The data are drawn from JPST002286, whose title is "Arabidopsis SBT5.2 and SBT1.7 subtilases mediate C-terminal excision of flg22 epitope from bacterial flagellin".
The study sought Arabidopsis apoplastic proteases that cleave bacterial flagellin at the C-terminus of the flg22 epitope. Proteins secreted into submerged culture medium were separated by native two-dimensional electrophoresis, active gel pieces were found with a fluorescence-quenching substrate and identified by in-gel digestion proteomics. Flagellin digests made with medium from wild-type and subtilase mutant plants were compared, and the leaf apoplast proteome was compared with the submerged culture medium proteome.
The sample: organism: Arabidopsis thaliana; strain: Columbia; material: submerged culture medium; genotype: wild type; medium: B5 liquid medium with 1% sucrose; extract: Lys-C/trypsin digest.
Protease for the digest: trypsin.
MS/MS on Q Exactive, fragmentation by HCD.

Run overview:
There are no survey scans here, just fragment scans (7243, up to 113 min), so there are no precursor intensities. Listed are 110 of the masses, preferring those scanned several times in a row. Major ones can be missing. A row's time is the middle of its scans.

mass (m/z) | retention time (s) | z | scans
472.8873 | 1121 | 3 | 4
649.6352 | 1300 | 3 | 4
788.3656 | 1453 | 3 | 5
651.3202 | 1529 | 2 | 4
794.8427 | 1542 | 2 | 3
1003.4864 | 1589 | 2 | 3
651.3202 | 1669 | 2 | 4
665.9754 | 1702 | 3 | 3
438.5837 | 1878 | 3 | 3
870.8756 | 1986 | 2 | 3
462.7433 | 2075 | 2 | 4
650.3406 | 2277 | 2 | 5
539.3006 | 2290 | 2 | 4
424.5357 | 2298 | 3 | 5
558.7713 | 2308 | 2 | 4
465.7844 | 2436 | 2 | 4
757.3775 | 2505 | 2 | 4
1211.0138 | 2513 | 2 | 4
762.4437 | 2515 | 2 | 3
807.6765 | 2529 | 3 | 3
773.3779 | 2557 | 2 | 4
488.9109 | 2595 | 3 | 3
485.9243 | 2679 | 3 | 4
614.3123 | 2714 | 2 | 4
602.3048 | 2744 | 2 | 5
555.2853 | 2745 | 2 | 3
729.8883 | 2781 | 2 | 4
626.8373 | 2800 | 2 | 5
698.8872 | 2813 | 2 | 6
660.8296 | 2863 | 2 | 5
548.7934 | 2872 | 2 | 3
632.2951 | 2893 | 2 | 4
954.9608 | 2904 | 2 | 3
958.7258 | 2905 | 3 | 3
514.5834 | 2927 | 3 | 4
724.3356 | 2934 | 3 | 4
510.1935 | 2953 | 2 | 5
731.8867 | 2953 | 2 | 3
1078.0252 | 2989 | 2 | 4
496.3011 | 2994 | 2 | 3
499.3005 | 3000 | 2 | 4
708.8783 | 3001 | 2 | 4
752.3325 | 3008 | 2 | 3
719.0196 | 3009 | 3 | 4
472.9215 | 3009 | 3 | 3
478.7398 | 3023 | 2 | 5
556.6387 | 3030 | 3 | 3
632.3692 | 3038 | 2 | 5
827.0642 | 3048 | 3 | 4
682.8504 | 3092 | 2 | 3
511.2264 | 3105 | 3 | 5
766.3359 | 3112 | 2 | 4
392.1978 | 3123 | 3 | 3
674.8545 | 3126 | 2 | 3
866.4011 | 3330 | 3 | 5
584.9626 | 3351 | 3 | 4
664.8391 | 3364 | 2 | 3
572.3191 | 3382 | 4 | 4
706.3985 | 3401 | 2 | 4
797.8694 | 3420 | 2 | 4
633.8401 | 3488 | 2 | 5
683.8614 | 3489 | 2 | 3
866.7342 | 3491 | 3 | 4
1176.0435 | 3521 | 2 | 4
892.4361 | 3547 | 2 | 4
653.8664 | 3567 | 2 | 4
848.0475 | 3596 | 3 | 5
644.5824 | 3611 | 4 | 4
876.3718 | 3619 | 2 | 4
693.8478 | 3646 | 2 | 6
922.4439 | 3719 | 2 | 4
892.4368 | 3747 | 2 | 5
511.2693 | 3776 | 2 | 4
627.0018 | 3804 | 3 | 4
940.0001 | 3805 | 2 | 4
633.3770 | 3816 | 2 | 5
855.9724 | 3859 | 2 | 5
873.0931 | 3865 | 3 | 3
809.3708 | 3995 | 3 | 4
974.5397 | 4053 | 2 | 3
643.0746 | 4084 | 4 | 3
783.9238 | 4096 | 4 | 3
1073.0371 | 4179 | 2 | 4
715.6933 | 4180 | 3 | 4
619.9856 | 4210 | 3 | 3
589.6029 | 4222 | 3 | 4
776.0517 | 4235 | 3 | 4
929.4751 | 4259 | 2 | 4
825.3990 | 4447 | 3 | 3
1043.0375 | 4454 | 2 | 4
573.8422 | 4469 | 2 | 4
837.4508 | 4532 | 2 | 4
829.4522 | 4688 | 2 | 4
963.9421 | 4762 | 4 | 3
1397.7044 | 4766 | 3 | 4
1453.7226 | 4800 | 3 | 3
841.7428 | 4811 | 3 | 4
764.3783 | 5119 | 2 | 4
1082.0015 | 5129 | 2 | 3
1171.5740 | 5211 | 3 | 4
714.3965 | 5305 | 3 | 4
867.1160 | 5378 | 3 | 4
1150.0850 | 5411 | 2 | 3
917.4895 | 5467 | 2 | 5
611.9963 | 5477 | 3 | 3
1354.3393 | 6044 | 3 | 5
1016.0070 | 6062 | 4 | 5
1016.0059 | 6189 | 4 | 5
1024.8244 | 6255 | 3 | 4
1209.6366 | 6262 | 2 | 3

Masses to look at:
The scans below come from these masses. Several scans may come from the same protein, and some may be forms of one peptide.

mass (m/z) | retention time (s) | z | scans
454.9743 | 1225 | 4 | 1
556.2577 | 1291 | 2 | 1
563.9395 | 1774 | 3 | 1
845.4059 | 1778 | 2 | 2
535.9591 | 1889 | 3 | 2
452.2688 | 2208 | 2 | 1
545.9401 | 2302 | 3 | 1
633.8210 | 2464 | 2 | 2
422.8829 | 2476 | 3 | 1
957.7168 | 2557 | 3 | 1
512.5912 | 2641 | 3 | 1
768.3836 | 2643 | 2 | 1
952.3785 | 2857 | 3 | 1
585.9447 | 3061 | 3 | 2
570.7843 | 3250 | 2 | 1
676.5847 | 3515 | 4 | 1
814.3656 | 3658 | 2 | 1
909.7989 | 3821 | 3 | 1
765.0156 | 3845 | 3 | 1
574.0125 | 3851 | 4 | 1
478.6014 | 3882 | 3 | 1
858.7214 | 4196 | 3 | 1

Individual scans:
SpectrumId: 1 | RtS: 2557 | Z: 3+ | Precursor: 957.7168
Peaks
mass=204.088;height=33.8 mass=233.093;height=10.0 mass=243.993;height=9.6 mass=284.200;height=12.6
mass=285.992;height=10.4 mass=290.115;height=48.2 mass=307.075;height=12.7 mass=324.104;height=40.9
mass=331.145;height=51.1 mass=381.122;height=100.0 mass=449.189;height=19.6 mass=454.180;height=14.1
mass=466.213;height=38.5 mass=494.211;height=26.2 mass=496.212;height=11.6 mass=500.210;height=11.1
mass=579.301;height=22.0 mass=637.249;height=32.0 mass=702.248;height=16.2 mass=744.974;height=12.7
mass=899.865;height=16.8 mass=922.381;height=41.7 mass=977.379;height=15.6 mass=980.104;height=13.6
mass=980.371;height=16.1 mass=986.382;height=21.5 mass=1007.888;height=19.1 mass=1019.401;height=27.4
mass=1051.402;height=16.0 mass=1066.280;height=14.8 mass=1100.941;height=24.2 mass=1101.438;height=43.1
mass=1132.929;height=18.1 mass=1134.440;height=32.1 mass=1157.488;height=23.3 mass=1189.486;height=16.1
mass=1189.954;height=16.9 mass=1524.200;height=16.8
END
Fragment annotation:
454.180: y3 +C[Carbamidomethyl]M[Oxidation]K
986.382: y8
1007.888: y17++
1051.402: y18++ +S
1132.929: y19++ +Y
1189.486: y20++ +L
324.104: b2 +YC[Carbamidomethyl]
381.122: b3 +G
494.211: b4 +L
637.249: y5-CH4SO
922.381: y8-CH4SO
1019.401: y18-CH4SO++
1100.941: y19-CH4SO++
466.213: a4
284.200: internal GLL
331.145: internal C[Carbamidomethyl]GL
1101.438: y19-CH4SO++ 13C
Matches:
1. YC[Carbamidomethyl]GLLYSGC[Carbamidomethyl]PGERPC[Carbamidomethyl]DGLDSC[Carbamidomethyl]C[Carbamidomethyl]M[Oxidation]K 90%
Protein: Phospholipase A2-alpha (PLA2-ALPHA, Q8S8N6, Arabidopsis thaliana)

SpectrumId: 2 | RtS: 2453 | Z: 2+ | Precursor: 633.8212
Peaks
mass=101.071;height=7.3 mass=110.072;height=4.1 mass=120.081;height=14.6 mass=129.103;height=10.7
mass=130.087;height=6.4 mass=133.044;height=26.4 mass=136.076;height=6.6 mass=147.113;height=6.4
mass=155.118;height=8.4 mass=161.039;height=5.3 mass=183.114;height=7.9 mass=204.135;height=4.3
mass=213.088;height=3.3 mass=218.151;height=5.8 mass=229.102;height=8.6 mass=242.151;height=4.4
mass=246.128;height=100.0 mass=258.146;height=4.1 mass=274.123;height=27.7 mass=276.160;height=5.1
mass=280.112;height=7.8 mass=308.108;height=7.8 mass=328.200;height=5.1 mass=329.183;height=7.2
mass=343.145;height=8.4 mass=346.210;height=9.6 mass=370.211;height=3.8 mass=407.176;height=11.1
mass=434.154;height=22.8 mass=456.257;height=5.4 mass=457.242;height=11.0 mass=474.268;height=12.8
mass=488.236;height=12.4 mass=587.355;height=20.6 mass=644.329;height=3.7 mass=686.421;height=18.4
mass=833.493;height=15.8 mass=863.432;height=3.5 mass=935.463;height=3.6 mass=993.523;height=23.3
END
Fragment annotation:
147.113: y1 +K
218.151: y2 +A
346.210: y3 +Q
474.268: y4 +Q
587.355: y5 +I
686.421: y6 +V
833.493: y7 +F
993.523: y8 +C[Carbamidomethyl]
274.123: b2 +C[Carbamidomethyl]L
434.154: b3 +C[Carbamidomethyl]
129.103: y1-H2O
130.087: y1-NH3
328.200: y3-H2O
329.183: y3-NH3
456.257: y4-H2O
457.242: y4-NH3
133.044: a1
246.128: a2
242.151: internal IQ
280.112: internal C[Carbamidomethyl]F-CO
308.108: internal C[Carbamidomethyl]F
370.211: internal IQQ
407.176: internal C[Carbamidomethyl]FV
101.071: imm Q
120.081: imm F
Matches:
1. C[Carbamidomethyl]LC[Carbamidomethyl]FVIQQAK 99%
Protein: Non-specific lipid transfer protein GPI-anchored 1 (LTPG1, Q9C7F7, Arabidopsis thaliana)

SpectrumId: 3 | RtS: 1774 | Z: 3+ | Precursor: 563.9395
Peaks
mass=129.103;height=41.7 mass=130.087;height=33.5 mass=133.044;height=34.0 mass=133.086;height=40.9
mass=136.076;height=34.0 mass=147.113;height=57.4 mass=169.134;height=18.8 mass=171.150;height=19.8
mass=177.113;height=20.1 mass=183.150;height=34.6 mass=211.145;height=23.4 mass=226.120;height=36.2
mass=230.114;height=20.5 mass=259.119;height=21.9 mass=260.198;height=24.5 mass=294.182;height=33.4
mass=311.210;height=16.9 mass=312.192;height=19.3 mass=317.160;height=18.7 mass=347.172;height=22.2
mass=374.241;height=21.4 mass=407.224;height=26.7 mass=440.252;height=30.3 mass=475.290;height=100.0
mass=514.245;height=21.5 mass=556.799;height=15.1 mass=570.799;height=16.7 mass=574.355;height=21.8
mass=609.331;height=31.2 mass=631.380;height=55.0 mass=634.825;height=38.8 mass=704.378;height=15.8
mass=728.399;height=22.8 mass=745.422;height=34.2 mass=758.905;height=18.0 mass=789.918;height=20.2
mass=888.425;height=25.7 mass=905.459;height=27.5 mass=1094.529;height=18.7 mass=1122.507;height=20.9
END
Fragment annotation:
147.113: y1 +K
260.198: y2 +L
374.241: y3 +N
475.290: y4 +T
574.355: y5 +V
631.380: y6 +G
745.422: y7 +N
905.459: y8 +C[Carbamidomethyl]
1122.507: y10 +GC[Carbamidomethyl]
226.120: b3 +GAP
440.252: b5 +LT
129.103: y1-H2O
130.087: y1-NH3
728.399: y7-NH3
888.425: y8-NH3
183.150: internal PL-CO
211.145: internal PL
230.114: internal TQ
294.182: internal PLT-H2O
312.192: internal PLT
133.044: imm C(cam)
Matches:
1. GAPLTQGC[Carbamidomethyl]C[Carbamidomethyl]NGVTNLK 99%
Protein: Non-specific lipid-transfer protein 2 (LTP2, Q9S7I3, Arabidopsis thaliana)

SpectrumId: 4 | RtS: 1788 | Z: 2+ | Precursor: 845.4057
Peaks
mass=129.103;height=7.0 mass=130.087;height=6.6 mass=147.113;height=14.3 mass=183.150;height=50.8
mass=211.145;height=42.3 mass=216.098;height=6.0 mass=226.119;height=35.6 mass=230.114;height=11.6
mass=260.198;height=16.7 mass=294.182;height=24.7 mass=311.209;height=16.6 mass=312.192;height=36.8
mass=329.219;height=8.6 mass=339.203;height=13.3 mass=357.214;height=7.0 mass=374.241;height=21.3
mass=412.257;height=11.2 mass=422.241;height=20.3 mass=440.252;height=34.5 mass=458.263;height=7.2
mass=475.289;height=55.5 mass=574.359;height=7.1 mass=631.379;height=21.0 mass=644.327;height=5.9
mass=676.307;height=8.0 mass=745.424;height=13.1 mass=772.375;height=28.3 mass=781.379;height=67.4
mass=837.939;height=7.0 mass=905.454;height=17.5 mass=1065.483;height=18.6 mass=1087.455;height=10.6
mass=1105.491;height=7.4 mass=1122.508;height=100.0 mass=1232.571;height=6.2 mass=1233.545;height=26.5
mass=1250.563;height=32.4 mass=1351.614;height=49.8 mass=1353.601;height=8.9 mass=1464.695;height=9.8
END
The same neutral mass as scan 3, in a different charge state and at about the same time. Recurring here: that scan's y2, y3, y4, y5, y6, y7, y8 and y10.
Fragment annotation:
147.113: y1 +K
260.198: y2 +L
374.241: y3 +N
475.289: y4 +T
574.359: y5 +V
631.379: y6 +G
745.424: y7 +N
905.454: y8 +C[Carbamidomethyl]
1065.483: y9 +C[Carbamidomethyl]
1122.508: y10 +G
1250.563: y11 +Q
1351.614: y12 +T
676.307: y12++
1464.695: y13 +L
781.379: y14++ +P
226.119: b3 +GAP
339.203: b4 +L
440.252: b5 +T
129.103: y1-H2O
130.087: y1-NH3
357.214: y3-NH3
458.263: y4-NH3
1233.545: y11-NH3
772.375: y14-H2O++
422.241: b5-H2O
311.209: a4
412.257: a5
183.150: internal PL-CO
211.145: internal PL
216.098: internal TN
230.114: internal TQ
294.182: internal PLT-H2O
312.192: internal PLT
Matches:
1. GAPLTQGC[Carbamidomethyl]C[Carbamidomethyl]NGVTNLK 99%
Protein: Non-specific lipid-transfer protein 2 (LTP2, Q9S7I3, Arabidopsis thaliana)

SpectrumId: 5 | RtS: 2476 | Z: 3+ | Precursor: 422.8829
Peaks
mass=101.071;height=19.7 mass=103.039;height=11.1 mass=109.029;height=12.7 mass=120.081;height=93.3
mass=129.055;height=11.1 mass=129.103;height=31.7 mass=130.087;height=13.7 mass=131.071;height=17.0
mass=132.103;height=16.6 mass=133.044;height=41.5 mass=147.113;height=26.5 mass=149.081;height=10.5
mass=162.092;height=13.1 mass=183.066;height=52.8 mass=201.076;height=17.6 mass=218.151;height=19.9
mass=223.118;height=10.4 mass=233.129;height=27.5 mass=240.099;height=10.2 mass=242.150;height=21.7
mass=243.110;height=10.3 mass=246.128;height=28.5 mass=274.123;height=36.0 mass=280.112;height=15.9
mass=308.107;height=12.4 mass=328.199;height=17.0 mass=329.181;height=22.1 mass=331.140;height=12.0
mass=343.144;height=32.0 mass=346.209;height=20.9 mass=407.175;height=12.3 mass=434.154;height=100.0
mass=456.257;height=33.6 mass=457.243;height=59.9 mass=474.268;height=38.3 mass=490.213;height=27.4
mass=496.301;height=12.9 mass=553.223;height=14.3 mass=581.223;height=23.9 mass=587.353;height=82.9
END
The same neutral mass as scan 2, at another charge and at about the same time. The peaks in common include that scan's b2, b3, y1, y2, y3, y4 and y5.
Fragment annotation:
147.113: y1 +K
218.151: y2 +A
346.209: y3 +Q
474.268: y4 +Q
587.353: y5 +I
274.123: b2 +C[Carbamidomethyl]L
434.154: b3 +C[Carbamidomethyl]
581.223: b4 +F
129.103: y1-H2O
130.087: y1-NH3
328.199: y3-H2O
329.181: y3-NH3
456.257: y4-H2O
457.243: y4-NH3
133.044: a1
246.128: a2
242.150: internal IQ
280.112: internal C[Carbamidomethyl]F-CO
308.107: internal C[Carbamidomethyl]F
407.175: internal C[Carbamidomethyl]FV
101.071: imm Q
120.081: imm F
Matches:
1. C[Carbamidomethyl]LC[Carbamidomethyl]FVIQQAK 99%
Protein: Non-specific lipid transfer protein GPI-anchored 1 (LTPG1, Q9C7F7, Arabidopsis thaliana)

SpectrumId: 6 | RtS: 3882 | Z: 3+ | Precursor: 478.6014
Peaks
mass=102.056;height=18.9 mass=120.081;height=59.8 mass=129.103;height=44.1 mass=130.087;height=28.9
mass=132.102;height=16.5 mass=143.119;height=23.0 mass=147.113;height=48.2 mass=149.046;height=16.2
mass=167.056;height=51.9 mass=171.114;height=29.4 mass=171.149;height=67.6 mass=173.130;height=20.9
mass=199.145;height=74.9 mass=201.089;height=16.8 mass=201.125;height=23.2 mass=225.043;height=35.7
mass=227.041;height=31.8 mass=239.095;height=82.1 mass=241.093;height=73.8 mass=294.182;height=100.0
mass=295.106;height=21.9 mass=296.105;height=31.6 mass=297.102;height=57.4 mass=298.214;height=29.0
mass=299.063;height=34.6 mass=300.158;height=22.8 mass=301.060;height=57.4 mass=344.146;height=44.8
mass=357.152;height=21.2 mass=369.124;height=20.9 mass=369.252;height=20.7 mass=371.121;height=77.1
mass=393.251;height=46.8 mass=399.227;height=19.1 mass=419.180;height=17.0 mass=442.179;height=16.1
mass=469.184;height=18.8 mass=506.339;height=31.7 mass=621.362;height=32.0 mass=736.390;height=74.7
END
Fragment annotation:
147.113: y1 +K
294.182: y2 +F
393.251: y3 +V
506.339: y4 +I
621.362: y5 +D
736.390: y6 +D
199.145: b2 +VV
298.214: b3 +V
369.252: b4 +A
129.103: y1-H2O
130.087: y1-NH3
171.149: a2
300.158: internal VAE
344.146: internal LDD
399.227: internal VVAE
102.056: imm E
120.081: imm F
Matches:
1. VVVAESLDDIVFK 99%
Protein: Protein disulfide isomerase-like 1-2 (PDIL1-2, Q9SRG3, Arabidopsis thaliana)

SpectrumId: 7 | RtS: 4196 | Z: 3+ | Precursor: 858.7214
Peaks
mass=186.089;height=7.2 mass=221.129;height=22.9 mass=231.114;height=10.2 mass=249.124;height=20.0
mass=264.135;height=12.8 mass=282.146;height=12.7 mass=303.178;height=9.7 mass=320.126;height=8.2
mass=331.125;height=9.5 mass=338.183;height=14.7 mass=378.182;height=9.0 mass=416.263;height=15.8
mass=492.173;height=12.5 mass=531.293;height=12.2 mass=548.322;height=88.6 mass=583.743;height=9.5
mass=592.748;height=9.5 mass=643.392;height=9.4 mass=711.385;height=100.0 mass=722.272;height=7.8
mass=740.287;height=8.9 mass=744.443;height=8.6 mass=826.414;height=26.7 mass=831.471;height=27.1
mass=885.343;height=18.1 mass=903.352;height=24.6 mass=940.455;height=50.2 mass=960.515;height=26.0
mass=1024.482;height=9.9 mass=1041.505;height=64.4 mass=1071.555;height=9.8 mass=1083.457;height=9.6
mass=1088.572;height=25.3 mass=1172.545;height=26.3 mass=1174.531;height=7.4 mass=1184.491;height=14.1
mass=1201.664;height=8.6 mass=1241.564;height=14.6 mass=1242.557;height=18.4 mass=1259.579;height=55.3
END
Fragment annotation:
338.183: y2 +YR
548.322: y4 +PI
711.385: y5 +Y
826.414: y6 +D
940.455: y7 +N
1041.505: y8 +T
1172.545: y9 +M
1259.579: y10 +S
249.124: b2 +FT
740.287: b7
903.352: b8 +Y
531.293: y4-NH3
1024.482: y8-NH3
1241.564: y10-H2O
1242.557: y10-NH3
231.114: b2-H2O
378.182: b3-H2O
885.343: b8-H2O
1184.491: b11-H2O
221.129: a2
320.126: internal FGD
331.125: internal TND
Matches:
1. FTFGDGDYPTTISMTNDYPIYR 99%
Protein: Kunitz trypsin inhibitor 6 (KTI6, Q0WNE5, Arabidopsis thaliana)

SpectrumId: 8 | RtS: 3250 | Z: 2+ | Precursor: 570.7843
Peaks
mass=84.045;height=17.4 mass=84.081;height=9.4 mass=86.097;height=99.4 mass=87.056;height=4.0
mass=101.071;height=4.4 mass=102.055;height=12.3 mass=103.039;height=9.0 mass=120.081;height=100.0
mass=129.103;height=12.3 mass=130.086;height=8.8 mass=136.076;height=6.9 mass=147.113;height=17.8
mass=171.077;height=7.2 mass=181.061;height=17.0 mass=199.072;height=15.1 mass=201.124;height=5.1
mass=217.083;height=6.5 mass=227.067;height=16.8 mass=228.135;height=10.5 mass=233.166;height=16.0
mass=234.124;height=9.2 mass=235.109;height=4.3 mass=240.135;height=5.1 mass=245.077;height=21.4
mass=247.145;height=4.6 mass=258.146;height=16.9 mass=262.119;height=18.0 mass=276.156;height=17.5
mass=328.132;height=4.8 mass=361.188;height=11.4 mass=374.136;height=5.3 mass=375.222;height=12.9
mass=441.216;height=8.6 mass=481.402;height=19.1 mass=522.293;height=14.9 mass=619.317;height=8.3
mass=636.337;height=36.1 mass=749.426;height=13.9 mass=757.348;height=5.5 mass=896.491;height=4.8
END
Fragment annotation:
147.113: y1 +K
276.156: y2 +E
375.222: y3 +V
522.293: y4 +F
636.337: y5 +N
749.426: y6 +I
896.491: y7 +F
245.077: b2 +ED
129.103: y1-H2O
130.086: y1-NH3
258.146: y2-H2O
619.317: y5-NH3
227.067: b2-H2O
374.136: b3-H2O
102.055: a1
217.083: a2
228.135: internal IN
234.124: internal NF-CO
247.145: internal FV
262.119: internal NF
361.188: internal NFV
84.045: imm E-H2O
84.081: imm K-NH3
86.097: imm L/I
87.056: imm N
120.081: imm F
Matches:
1. EDFINFVEK 99%
Protein: Protein disulfide isomerase-like 1-2 (PDIL1-2, Q9SRG3, Arabidopsis thaliana)

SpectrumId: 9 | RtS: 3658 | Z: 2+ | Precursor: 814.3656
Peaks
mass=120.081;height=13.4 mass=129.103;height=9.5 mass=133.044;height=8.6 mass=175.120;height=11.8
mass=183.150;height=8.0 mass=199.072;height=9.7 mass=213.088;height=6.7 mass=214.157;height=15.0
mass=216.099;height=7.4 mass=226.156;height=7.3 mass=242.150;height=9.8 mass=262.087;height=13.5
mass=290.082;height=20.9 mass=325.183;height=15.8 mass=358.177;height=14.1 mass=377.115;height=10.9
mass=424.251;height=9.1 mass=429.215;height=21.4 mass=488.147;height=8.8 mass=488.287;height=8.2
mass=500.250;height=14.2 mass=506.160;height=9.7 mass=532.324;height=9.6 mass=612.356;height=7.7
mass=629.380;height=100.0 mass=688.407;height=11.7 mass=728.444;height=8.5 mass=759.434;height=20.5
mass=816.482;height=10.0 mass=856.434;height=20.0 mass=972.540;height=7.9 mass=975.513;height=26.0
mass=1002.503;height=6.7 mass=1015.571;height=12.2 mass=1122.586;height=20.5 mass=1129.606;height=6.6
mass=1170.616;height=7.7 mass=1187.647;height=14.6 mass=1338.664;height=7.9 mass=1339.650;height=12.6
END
Fragment annotation:
175.120: y1 +R
532.324: y4 +PFL
629.380: y5 +P
728.444: y6 +V
975.513: y8 +C[Carbamidomethyl]S
1122.586: y9 +F
1338.664: y11 +SE
290.082: b2 +C[Carbamidomethyl]E
377.115: b3 +S
506.160: b4 +E
612.356: y5-NH3
488.147: b4-H2O
133.044: a1
262.087: a2
120.081: imm F
Matches:
1. C[Carbamidomethyl]ESEFC[Carbamidomethyl]SVPPFLR 99%
Protein: Phospholipase A2-alpha (PLA2-ALPHA, Q8S8N6, Arabidopsis thaliana)

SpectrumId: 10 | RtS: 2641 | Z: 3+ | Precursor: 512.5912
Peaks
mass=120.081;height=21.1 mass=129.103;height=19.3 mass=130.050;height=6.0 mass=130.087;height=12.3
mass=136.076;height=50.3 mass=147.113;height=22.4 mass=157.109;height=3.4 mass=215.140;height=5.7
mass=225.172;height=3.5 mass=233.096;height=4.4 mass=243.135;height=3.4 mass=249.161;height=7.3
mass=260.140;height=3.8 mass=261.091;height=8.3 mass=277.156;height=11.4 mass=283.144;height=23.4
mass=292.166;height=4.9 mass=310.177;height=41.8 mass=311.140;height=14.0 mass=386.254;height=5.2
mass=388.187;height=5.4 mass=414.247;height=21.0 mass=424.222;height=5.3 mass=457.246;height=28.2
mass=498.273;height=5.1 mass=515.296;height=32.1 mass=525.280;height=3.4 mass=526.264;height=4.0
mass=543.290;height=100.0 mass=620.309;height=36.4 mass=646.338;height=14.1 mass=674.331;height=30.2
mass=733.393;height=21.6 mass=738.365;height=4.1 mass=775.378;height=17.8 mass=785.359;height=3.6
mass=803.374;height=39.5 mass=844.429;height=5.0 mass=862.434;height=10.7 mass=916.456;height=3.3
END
Fragment annotation:
147.113: y1 +K
310.177: y2 +Y
457.246: y3 +F
620.309: y4 +Y
733.393: y5 +I
862.434: y6 +E
414.247: b4
543.290: b5 +E
674.331: b6 +M
803.374: b7 +E
916.456: b8 +I
129.103: y1-H2O
130.087: y1-NH3
292.166: y2-H2O
844.429: y6-H2O
525.280: b5-H2O
526.264: b5-NH3
785.359: b7-H2O
386.254: a4
515.296: a5
646.338: a6
775.378: a7
215.140: internal EI-CO
233.096: internal EM-CO
243.135: internal EI
249.161: internal IY-CO
261.091: internal EM
277.156: internal IY
283.144: internal YF-CO
311.140: internal YF
424.222: internal IYF
120.081: imm F
136.076: imm Y
Matches:
1. RLSGEMEIYFYK 99%
Protein: Kunitz trypsin inhibitor 6 (KTI6, Q0WNE5, Arabidopsis thaliana)

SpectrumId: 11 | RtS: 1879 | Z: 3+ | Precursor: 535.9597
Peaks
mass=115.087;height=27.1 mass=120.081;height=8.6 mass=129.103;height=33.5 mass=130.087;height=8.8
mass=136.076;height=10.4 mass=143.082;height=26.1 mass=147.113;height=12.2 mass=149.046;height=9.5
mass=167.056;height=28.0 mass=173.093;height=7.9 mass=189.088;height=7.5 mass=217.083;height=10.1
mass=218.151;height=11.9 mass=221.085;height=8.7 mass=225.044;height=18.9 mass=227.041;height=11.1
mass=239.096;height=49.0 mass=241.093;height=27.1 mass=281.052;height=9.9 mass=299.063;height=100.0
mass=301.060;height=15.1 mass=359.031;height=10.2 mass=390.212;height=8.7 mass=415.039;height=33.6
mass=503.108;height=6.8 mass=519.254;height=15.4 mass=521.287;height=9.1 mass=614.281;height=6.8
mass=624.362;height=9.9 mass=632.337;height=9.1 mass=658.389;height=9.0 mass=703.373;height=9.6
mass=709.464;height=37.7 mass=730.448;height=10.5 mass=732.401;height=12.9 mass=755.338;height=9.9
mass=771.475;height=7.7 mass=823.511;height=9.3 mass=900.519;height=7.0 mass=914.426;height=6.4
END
Fragment annotation:
147.113: y1 +K
218.151: y2 +A
709.464: y7
823.511: y8 +N
624.362: y12++
732.401: y14++ +SE
143.082: b2 +AA
129.103: y1-H2O
130.087: y1-NH3
115.087: a2
Matches:
1. AASELSSHNPPLALAK 90%
Protein: Protein disulfide isomerase-like 1-2 (PDIL1-2, Q9SRG3, Arabidopsis thaliana)

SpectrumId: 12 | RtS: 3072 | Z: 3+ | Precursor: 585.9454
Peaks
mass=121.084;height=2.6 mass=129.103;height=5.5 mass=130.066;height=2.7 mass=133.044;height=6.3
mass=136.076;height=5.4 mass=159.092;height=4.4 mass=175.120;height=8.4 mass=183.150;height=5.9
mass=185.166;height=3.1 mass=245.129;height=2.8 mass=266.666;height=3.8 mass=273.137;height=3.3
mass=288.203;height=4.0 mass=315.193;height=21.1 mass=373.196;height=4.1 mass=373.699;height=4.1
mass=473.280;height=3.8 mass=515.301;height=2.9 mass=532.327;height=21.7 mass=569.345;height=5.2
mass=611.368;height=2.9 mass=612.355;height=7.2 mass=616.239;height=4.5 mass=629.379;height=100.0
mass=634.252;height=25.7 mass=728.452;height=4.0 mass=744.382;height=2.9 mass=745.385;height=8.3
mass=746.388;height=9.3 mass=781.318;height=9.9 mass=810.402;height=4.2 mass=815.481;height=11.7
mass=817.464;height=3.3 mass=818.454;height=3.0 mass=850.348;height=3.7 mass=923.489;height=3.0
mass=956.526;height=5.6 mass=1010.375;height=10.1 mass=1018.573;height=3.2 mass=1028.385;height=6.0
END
Relative to scan 9, this peptide measures about 128.10 Da heavier. Recurring here: that scan's y1, y4, y5 and y6. Shifted by that mass: scan 9's b4 to 634.252 (b5 here).
Fragment annotation:
175.120: y1 +R
288.203: y2 +L
532.327: y4 +PF
266.666: y4++
629.379: y5 +P
315.193: y5++
728.452: y6 +V
815.481: y7 +S
634.252: b5
781.318: b6 +F
1028.385: b8 +C[Carbamidomethyl]S
515.301: y4-NH3
612.355: y5-NH3
616.239: b5-H2O
1010.375: b8-H2O
245.129: internal PF
133.044: imm C(cam)
Matches:
1. KC[Carbamidomethyl]ESEFC[Carbamidomethyl]SVPPFLR 99%
Protein: Phospholipase A2-alpha (PLA2-ALPHA, Q8S8N6, Arabidopsis thaliana)

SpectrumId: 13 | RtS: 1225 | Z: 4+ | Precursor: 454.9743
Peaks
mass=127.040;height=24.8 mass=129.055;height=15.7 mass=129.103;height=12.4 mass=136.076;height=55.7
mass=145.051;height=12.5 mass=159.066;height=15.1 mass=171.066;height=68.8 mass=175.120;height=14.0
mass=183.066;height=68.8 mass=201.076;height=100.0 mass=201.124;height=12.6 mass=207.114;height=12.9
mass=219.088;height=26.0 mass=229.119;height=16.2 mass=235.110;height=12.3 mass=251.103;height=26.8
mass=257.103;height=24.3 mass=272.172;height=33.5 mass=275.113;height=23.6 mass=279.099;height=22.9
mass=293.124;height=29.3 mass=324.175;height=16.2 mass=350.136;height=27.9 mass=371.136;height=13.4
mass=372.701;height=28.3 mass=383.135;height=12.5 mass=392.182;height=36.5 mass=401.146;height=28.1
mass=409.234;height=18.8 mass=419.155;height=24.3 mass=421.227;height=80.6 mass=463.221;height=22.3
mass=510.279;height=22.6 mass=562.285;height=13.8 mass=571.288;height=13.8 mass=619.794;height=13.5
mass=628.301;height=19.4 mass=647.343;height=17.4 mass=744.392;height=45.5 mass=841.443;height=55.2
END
Fragment annotation:
175.120: y1 +R
272.172: y2 +P
409.234: y3 +H
510.279: y4 +T
647.343: y5 +H
324.175: y5++
744.392: y6 +P
372.701: y6++
841.443: y7 +P
421.227: y7++
628.301: y11++
229.119: b2 +ID
392.182: b3 +Y
463.221: b4 +A
562.285: b5 +V
619.794: y11-NH3++
201.124: a2
207.114: internal YA-CO
235.110: internal YA
251.103: internal DY-CO
279.099: internal DY
350.136: internal DYA
136.076: imm Y
Matches:
1. IDYAVDGQNPPHTHPR 99%
Protein: Germin-like protein subfamily 1 member 10 (At5g38930, Q9FMA9, Arabidopsis thaliana)

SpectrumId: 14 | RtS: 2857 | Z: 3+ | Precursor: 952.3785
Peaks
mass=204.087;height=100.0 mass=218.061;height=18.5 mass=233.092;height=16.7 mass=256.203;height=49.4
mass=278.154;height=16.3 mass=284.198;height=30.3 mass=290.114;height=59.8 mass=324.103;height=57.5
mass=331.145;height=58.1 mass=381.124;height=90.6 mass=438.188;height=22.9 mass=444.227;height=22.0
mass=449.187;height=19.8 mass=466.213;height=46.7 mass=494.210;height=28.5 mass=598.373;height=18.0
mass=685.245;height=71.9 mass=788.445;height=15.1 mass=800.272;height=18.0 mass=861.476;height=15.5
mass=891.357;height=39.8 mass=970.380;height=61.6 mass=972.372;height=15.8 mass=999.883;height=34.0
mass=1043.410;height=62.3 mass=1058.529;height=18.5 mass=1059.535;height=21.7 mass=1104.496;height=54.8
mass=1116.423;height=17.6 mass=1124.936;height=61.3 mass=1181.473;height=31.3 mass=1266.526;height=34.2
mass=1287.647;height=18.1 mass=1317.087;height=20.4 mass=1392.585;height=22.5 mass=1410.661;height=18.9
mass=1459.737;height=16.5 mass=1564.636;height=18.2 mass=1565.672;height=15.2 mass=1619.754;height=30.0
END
Compared with scan 1, this peptide measures about 16.01 Da lighter. The peaks in common include scan 1's b2, b3 and b4. Shifted by that mass, divided by the ion's charge: that scan's y8 to 970.380, y17++ to 999.883, y18++ to 1043.410, y19++ to 1124.936, y20++ to 1181.473.
Fragment annotation:
278.154: y2 +MK
438.188: y3 +C[Carbamidomethyl]
685.245: y5 +SC[Carbamidomethyl]
800.272: y6 +D
970.380: y8 +GL
891.357: y15++
999.883: y17++ +GC[Carbamidomethyl]
1043.410: y18++ +S
1124.936: y19++ +Y
1181.473: y20++ +L
1266.526: y22++ +GL
324.103: b2 +YC[Carbamidomethyl]
381.124: b3 +G
494.210: b4 +L
1116.423: y19-NH3++
466.213: a4
218.061: internal C[Carbamidomethyl]G
284.198: internal GLL
331.145: internal C[Carbamidomethyl]GL
444.227: internal C[Carbamidomethyl]GLL
Matches:
1. YC[Carbamidomethyl]GLLYSGC[Carbamidomethyl]PGERPC[Carbamidomethyl]DGLDSC[Carbamidomethyl]C[Carbamidomethyl]MK 90%
Protein: Phospholipase A2-alpha (PLA2-ALPHA, Q8S8N6, Arabidopsis thaliana)

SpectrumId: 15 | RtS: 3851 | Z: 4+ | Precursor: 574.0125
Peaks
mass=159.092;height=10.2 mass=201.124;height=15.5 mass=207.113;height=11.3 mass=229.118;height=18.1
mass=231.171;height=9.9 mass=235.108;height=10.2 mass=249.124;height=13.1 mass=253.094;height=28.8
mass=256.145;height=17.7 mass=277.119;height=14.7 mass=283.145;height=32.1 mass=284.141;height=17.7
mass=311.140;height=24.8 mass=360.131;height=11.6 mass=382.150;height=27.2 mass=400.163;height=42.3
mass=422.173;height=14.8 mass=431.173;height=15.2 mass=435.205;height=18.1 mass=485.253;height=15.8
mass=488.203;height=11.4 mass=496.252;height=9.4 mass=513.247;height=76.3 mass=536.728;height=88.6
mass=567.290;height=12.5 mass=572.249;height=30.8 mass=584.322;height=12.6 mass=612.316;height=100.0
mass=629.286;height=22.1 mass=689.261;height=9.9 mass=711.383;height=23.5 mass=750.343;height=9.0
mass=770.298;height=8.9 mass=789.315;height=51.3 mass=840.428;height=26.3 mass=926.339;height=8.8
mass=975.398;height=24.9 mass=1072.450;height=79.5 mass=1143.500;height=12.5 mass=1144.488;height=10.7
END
Fragment annotation:
435.205: y3 +C[Carbamidomethyl]QK
629.286: y5 +GH
789.315: y6 +C[Carbamidomethyl]
975.398: y7 +W
488.203: y7++
1072.450: y8 +P
536.728: y8++
572.249: y9++ +A
253.094: b2 +HD
400.163: b3 +F
513.247: b4 +I
612.316: b5 +V
711.383: b6 +V
840.428: b7 +E
382.150: b3-H2O
485.253: a4
584.322: a5
201.124: internal VE-CO
207.113: internal YA-CO
229.118: internal VE
235.108: internal YA
249.124: internal EF-CO
256.145: internal PW-CO
277.119: internal EF
283.145: internal FY-CO
284.141: internal PW
311.140: internal FY
159.092: imm W
Matches:
1. HDFIVVEFYAPWC[Carbamidomethyl]GHC[Carbamidomethyl]QK 99%
Protein: Protein disulfide isomerase-like 1-2 (PDIL1-2, Q9SRG3, Arabidopsis thaliana)

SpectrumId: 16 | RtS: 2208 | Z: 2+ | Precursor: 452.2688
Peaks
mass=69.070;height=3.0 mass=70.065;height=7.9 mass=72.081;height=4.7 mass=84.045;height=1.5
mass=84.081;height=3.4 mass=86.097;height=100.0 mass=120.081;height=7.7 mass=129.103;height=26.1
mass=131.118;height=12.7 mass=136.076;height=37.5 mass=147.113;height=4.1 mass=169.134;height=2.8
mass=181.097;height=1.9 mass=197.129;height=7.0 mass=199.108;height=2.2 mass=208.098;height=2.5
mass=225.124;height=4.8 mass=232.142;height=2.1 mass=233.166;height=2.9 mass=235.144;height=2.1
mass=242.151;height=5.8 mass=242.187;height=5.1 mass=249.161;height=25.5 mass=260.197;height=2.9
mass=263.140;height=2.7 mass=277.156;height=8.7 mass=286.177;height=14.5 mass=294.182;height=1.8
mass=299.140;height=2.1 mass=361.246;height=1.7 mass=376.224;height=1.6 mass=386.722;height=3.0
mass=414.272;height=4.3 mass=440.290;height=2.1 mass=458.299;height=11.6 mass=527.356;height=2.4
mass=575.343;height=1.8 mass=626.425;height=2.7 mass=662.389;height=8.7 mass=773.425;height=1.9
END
Fragment annotation:
147.113: y1 +K
260.197: y2 +L
361.246: y3 +T
458.299: y4 +P
662.389: y6 +GF
242.151: b2 +IQ
129.103: y1-H2O
242.187: y2-H2O
440.290: y4-H2O
294.182: y5-H2O++
773.425: y7-NH3
386.722: y7-H2O++
225.124: b2-NH3
181.097: internal PT-H2O
199.108: internal PT
70.065: imm P
84.045: imm Q-NH3
84.081: imm K-NH3
86.097: imm L/I
120.081: imm F
Matches:
1. IQGFPTLK 99%
Protein: Protein disulfide isomerase-like 1-2 (PDIL1-2, Q9SRG3, Arabidopsis thaliana)
Probable second peptide in the scan: LYVLKPVA, charge 2, m/z 451.79; its peaks: b2 277.156, y3 286.177, b3 376.224, y4 414.272, y5 527.356, y6 626.425

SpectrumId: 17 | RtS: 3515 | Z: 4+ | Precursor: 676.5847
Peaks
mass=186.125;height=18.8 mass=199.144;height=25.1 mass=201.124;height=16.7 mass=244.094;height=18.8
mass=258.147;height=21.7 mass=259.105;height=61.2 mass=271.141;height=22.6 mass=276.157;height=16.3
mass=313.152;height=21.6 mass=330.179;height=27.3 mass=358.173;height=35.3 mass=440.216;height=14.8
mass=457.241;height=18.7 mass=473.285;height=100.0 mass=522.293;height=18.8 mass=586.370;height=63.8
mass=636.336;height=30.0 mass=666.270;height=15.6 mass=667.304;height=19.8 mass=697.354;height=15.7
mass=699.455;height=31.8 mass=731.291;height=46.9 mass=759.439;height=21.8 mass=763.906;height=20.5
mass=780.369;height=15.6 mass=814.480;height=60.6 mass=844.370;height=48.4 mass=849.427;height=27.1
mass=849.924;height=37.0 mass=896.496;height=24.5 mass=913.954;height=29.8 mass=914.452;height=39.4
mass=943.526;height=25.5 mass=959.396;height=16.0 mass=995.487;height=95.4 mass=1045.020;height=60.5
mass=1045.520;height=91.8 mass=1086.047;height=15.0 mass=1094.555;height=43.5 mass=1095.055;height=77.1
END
Compared with scan 8, this peptide measures about 1562.76 Da heavier. Shared peaks include that scan's y2, y4, y5 and y7.
Fragment annotation:
276.157: y2 +EK
522.293: y4 +FV
636.336: y5 +N
896.496: y7 +FI
457.241: y11+++
849.427: y14++ +GDR
913.954: y15++ +E
995.487: y16++ +Y
1045.020: y17++ +V
1094.555: y18++ +V
258.147: y2-H2O
1086.047: y18-NH3++
697.354: b8-NH3
259.105: internal SGN
271.141: internal GNV
358.173: internal SGNV
849.924: y14++ 13C
914.452: y15++ 13C
1045.520: y17++ 13C
1095.055: y18++ 13C
Matches:
1. SASGNVVVYEGDRTKEDFINFVEK 90%
Protein: Protein disulfide isomerase-like 1-2 (PDIL1-2, Q9SRG3, Arabidopsis thaliana)

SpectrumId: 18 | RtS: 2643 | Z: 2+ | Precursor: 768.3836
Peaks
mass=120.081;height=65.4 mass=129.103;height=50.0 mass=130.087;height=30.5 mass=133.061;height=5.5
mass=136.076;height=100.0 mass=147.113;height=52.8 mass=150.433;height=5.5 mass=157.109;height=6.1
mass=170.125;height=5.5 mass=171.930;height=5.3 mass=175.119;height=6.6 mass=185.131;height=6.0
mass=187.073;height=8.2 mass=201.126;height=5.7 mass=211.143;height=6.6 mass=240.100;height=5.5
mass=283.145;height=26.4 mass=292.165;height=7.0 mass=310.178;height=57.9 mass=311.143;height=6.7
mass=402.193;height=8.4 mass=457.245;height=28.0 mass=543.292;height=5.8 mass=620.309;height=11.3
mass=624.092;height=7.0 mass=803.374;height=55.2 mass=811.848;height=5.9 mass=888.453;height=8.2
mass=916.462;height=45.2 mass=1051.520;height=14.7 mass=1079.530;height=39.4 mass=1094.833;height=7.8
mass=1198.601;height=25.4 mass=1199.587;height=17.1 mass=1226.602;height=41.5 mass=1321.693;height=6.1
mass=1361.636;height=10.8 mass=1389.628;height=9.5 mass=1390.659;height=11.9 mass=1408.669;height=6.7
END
The same neutral mass as scan 10, at another charge and at about the same time. The peaks in common include scan 10's b5, b7, b8, y1, y2, y3 and y4.
Fragment annotation:
147.113: y1 +K
310.178: y2 +Y
457.245: y3 +F
620.309: y4 +Y
543.292: b5
803.374: b7 +ME
402.193: b7++
916.462: b8 +I
1079.530: b9 +Y
1226.602: b10 +F
129.103: y1-H2O
130.087: y1-NH3
292.165: y2-H2O
1361.636: y11-H2O
1198.601: a10
187.073: internal GE
201.126: internal LS
283.145: internal YF-CO
311.143: internal YF
120.081: imm F
136.076: imm Y
Matches:
1. RLSGEMEIYFYK 99%
Protein: Kunitz trypsin inhibitor 6 (KTI6, Q0WNE5, Arabidopsis thaliana)

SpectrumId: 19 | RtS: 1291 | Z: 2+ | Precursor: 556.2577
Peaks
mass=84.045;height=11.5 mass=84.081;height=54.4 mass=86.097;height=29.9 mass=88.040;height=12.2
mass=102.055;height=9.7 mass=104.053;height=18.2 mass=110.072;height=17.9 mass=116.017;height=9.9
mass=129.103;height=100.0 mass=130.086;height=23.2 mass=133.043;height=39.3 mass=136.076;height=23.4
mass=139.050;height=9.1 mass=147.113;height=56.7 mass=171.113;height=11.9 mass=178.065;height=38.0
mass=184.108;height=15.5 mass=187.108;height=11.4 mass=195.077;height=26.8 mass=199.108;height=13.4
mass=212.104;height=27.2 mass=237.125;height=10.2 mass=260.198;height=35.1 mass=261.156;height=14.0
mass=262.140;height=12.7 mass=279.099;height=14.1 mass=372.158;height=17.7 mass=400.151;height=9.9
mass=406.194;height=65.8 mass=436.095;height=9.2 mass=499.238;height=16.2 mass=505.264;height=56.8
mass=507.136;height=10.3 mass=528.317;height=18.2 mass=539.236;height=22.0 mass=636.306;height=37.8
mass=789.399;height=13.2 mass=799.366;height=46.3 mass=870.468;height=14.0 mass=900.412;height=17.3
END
Fragment annotation:
147.113: y1 +K
262.140: y2 +D
406.194: y4 +GS
505.264: y5 +V
636.306: y6 +M
799.366: y7 +Y
900.412: y8 +T
499.238: y9++ +P
212.104: b2 +NP
129.103: y1-H2O
130.086: y1-NH3
195.077: b2-NH3
184.108: a2
171.113: internal PT-CO
199.108: internal PT
84.081: imm K-NH3
88.040: imm D
104.053: imm M
136.076: imm Y
Matches:
1. NPTYMVGSDK 99%
Protein: Probable prolyl 4-hydroxylase 7 (P4H7, Q8L970, Arabidopsis thaliana)

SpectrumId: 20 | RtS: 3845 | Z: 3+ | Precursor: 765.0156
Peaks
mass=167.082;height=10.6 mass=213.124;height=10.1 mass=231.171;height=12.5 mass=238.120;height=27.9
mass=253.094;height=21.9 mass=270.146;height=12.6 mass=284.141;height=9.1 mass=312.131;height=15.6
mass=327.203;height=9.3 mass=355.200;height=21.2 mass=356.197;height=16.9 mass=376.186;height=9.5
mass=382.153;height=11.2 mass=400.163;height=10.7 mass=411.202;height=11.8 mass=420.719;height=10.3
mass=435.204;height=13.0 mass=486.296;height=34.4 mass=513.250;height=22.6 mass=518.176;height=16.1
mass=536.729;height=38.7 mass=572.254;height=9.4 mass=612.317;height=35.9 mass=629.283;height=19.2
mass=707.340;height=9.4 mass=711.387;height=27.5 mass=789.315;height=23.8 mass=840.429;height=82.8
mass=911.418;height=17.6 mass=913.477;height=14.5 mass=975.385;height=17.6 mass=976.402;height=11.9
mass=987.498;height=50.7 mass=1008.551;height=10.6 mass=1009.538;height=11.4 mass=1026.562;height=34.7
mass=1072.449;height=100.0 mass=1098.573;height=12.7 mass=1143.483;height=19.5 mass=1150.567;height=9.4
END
The same neutral mass as scan 15, in a different charge state and at about the same time. The peaks in common include scan 15's b5, b6, b7, y3, y5, y6, y8 and y8++.
Fragment annotation:
435.204: y3 +C[Carbamidomethyl]QK
629.283: y5 +GH
789.315: y6 +C[Carbamidomethyl]
1072.449: y8 +PW
536.729: y8++
1143.483: y9 +A
253.094: b2 +HD
400.163: b3 +F
513.250: b4 +I
612.317: b5 +V
711.387: b6 +V
356.197: b6++
840.429: b7 +E
420.719: b7++
987.498: b8 +F
1150.567: b9 +Y
382.153: b3-H2O
284.141: internal PW
376.186: internal DFI
Matches:
1. HDFIVVEFYAPWC[Carbamidomethyl]GHC[Carbamidomethyl]QK 99%
Protein: Protein disulfide isomerase-like 1-2 (PDIL1-2, Q9SRG3, Arabidopsis thaliana)

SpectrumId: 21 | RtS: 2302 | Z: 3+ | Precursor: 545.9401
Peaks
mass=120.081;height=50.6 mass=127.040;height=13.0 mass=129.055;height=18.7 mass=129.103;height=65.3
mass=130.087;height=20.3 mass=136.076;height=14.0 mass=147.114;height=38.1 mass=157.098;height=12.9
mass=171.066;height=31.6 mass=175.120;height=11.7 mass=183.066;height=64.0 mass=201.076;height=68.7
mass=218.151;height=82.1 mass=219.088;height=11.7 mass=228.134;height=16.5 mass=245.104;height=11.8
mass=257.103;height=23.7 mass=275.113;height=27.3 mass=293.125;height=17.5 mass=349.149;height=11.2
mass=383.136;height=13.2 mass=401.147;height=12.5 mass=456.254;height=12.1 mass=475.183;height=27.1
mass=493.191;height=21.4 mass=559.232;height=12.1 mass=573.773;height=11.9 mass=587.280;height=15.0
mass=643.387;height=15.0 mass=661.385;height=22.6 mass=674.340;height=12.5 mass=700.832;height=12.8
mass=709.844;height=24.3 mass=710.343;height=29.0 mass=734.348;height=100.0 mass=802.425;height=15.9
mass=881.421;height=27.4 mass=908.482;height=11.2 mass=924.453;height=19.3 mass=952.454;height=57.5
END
Fragment annotation:
147.114: y1 +K
218.151: y2 +A
456.254: b4
734.348: b6 +YD
881.421: b7 +F
952.454: b8 +A
709.844: b12++
129.103: y1-H2O
130.087: y1-NH3
587.280: b10-NH3++
700.832: b12-H2O++
120.081: imm F
136.076: imm Y
710.343: b12++ 13C
Matches:
1. LRADYDFAHTLDAK 90%
Protein: Protein disulfide isomerase-like 1-2 (PDIL1-2, Q9SRG3, Arabidopsis thaliana)

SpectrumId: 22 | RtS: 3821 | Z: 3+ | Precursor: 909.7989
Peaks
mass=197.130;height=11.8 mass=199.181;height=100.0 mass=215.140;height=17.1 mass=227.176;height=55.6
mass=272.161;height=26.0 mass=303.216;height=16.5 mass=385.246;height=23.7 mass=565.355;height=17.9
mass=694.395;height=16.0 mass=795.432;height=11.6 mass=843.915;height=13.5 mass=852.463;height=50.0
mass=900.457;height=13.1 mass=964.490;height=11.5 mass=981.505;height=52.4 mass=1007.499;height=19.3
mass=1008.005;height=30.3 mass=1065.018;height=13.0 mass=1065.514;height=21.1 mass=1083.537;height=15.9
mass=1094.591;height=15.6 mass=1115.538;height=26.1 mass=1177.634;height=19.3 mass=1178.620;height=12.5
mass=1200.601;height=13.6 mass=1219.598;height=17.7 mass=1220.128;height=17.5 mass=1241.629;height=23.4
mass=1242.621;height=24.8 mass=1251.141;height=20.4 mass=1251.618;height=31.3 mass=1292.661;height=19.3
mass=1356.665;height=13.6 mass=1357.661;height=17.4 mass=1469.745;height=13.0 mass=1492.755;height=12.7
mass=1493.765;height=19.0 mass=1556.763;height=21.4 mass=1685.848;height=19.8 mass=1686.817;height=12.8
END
Fragment annotation:
303.216: y2 +RK
565.355: y4 +YV
694.395: y5 +E
795.432: y6 +T
852.463: y7 +G
981.505: y8 +E
1094.591: y9 +I
1241.629: y10 +M[Oxidation]
1356.665: y11 +D
1469.745: y12 +L
1556.763: y13 +S
1007.499: y17++
1065.018: y18++ +D
1115.538: y19++ +T
1200.601: y21++ +GL
227.176: b2 +IL
385.246: b4 +TG
964.490: y8-NH3
1177.634: y10-CH4SO
1292.661: y11-CH4SO
1083.537: y19-CH4SO++
1242.621: y22-NH3++
199.181: a2
197.130: internal LT-H2O
215.140: internal LT
272.161: internal LTG
1008.005: y17++ 13C
1065.514: y18++ 13C
1357.661: y11 13C
Matches:
1. ILTGLTDSQLESLDM[Oxidation]IEGTEYVRK 99%
Protein: Protein AIG2 A (AIG2A, P54121, Arabidopsis thaliana)

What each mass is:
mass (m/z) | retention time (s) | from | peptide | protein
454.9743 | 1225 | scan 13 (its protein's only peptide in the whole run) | IDYAVDGQNPPHTHPR | At5g38930 (rests on one peptide)
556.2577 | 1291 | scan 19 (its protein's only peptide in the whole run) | NPTYMVGSDK | P4H7 (rests on one peptide)
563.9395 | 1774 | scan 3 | GAPLTQGC[Carbamidomethyl]C[Carbamidomethyl]NGVTNLK | LTP2
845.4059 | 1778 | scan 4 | GAPLTQGC[Carbamidomethyl]C[Carbamidomethyl]NGVTNLK | LTP2
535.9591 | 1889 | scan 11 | AASELSSHNPPLALAK | PDIL1-2
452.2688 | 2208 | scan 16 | IQGFPTLK | PDIL1-2
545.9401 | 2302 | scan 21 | LRADYDFAHTLDAK | PDIL1-2
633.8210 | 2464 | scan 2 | C[Carbamidomethyl]LC[Carbamidomethyl]FVIQQAK | LTPG1
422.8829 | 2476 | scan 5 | C[Carbamidomethyl]LC[Carbamidomethyl]FVIQQAK | LTPG1
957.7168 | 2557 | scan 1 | YC[Carbamidomethyl]GLLYSGC[Carbamidomethyl]PGERPC[Carbamidomethyl]DGLDSC[Carbamidomethyl]C[Carbamidomethyl]M[Oxidation]K | PLA2-ALPHA
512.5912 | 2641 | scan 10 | RLSGEMEIYFYK | KTI6
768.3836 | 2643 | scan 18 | RLSGEMEIYFYK | KTI6
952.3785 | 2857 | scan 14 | YC[Carbamidomethyl]GLLYSGC[Carbamidomethyl]PGERPC[Carbamidomethyl]DGLDSC[Carbamidomethyl]C[Carbamidomethyl]MK | PLA2-ALPHA
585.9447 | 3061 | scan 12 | KC[Carbamidomethyl]ESEFC[Carbamidomethyl]SVPPFLR | PLA2-ALPHA
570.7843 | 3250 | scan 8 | EDFINFVEK | PDIL1-2
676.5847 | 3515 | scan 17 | SASGNVVVYEGDRTKEDFINFVEK | PDIL1-2
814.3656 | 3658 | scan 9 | C[Carbamidomethyl]ESEFC[Carbamidomethyl]SVPPFLR | PLA2-ALPHA
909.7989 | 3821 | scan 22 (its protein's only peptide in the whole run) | ILTGLTDSQLESLDM[Oxidation]IEGTEYVRK | AIG2A (rests on one peptide)
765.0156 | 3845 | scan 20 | HDFIVVEFYAPWC[Carbamidomethyl]GHC[Carbamidomethyl]QK | PDIL1-2
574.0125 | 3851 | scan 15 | HDFIVVEFYAPWC[Carbamidomethyl]GHC[Carbamidomethyl]QK | PDIL1-2
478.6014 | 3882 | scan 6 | VVVAESLDDIVFK | PDIL1-2
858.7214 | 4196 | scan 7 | FTFGDGDYPTTISMTNDYPIYR | KTI6

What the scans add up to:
- Scans 1, 9, 12 and 14: 3 peptides of Phospholipase A2-alpha (PLA2-ALPHA, Q8S8N6, Arabidopsis thaliana). These scans cover residues 41-54 and 58-81 of its 148 residues.
- Scans 6, 8, 11, 15, 16, 17, 20 and 21: 7 peptides of Protein disulfide isomerase-like 1-2 (PDIL1-2, Q9SRG3, Arabidopsis thaliana). These scans cover residues 46-63, 71-86, 103-110, 185-198, 376-388 and 454-477 of its 508 residues.
- Scans 7, 10 and 18: 2 peptides of Kunitz trypsin inhibitor 6 (KTI6, Q0WNE5, Arabidopsis thaliana). These scans cover residues 159-180 and 185-196 of its 203 residues.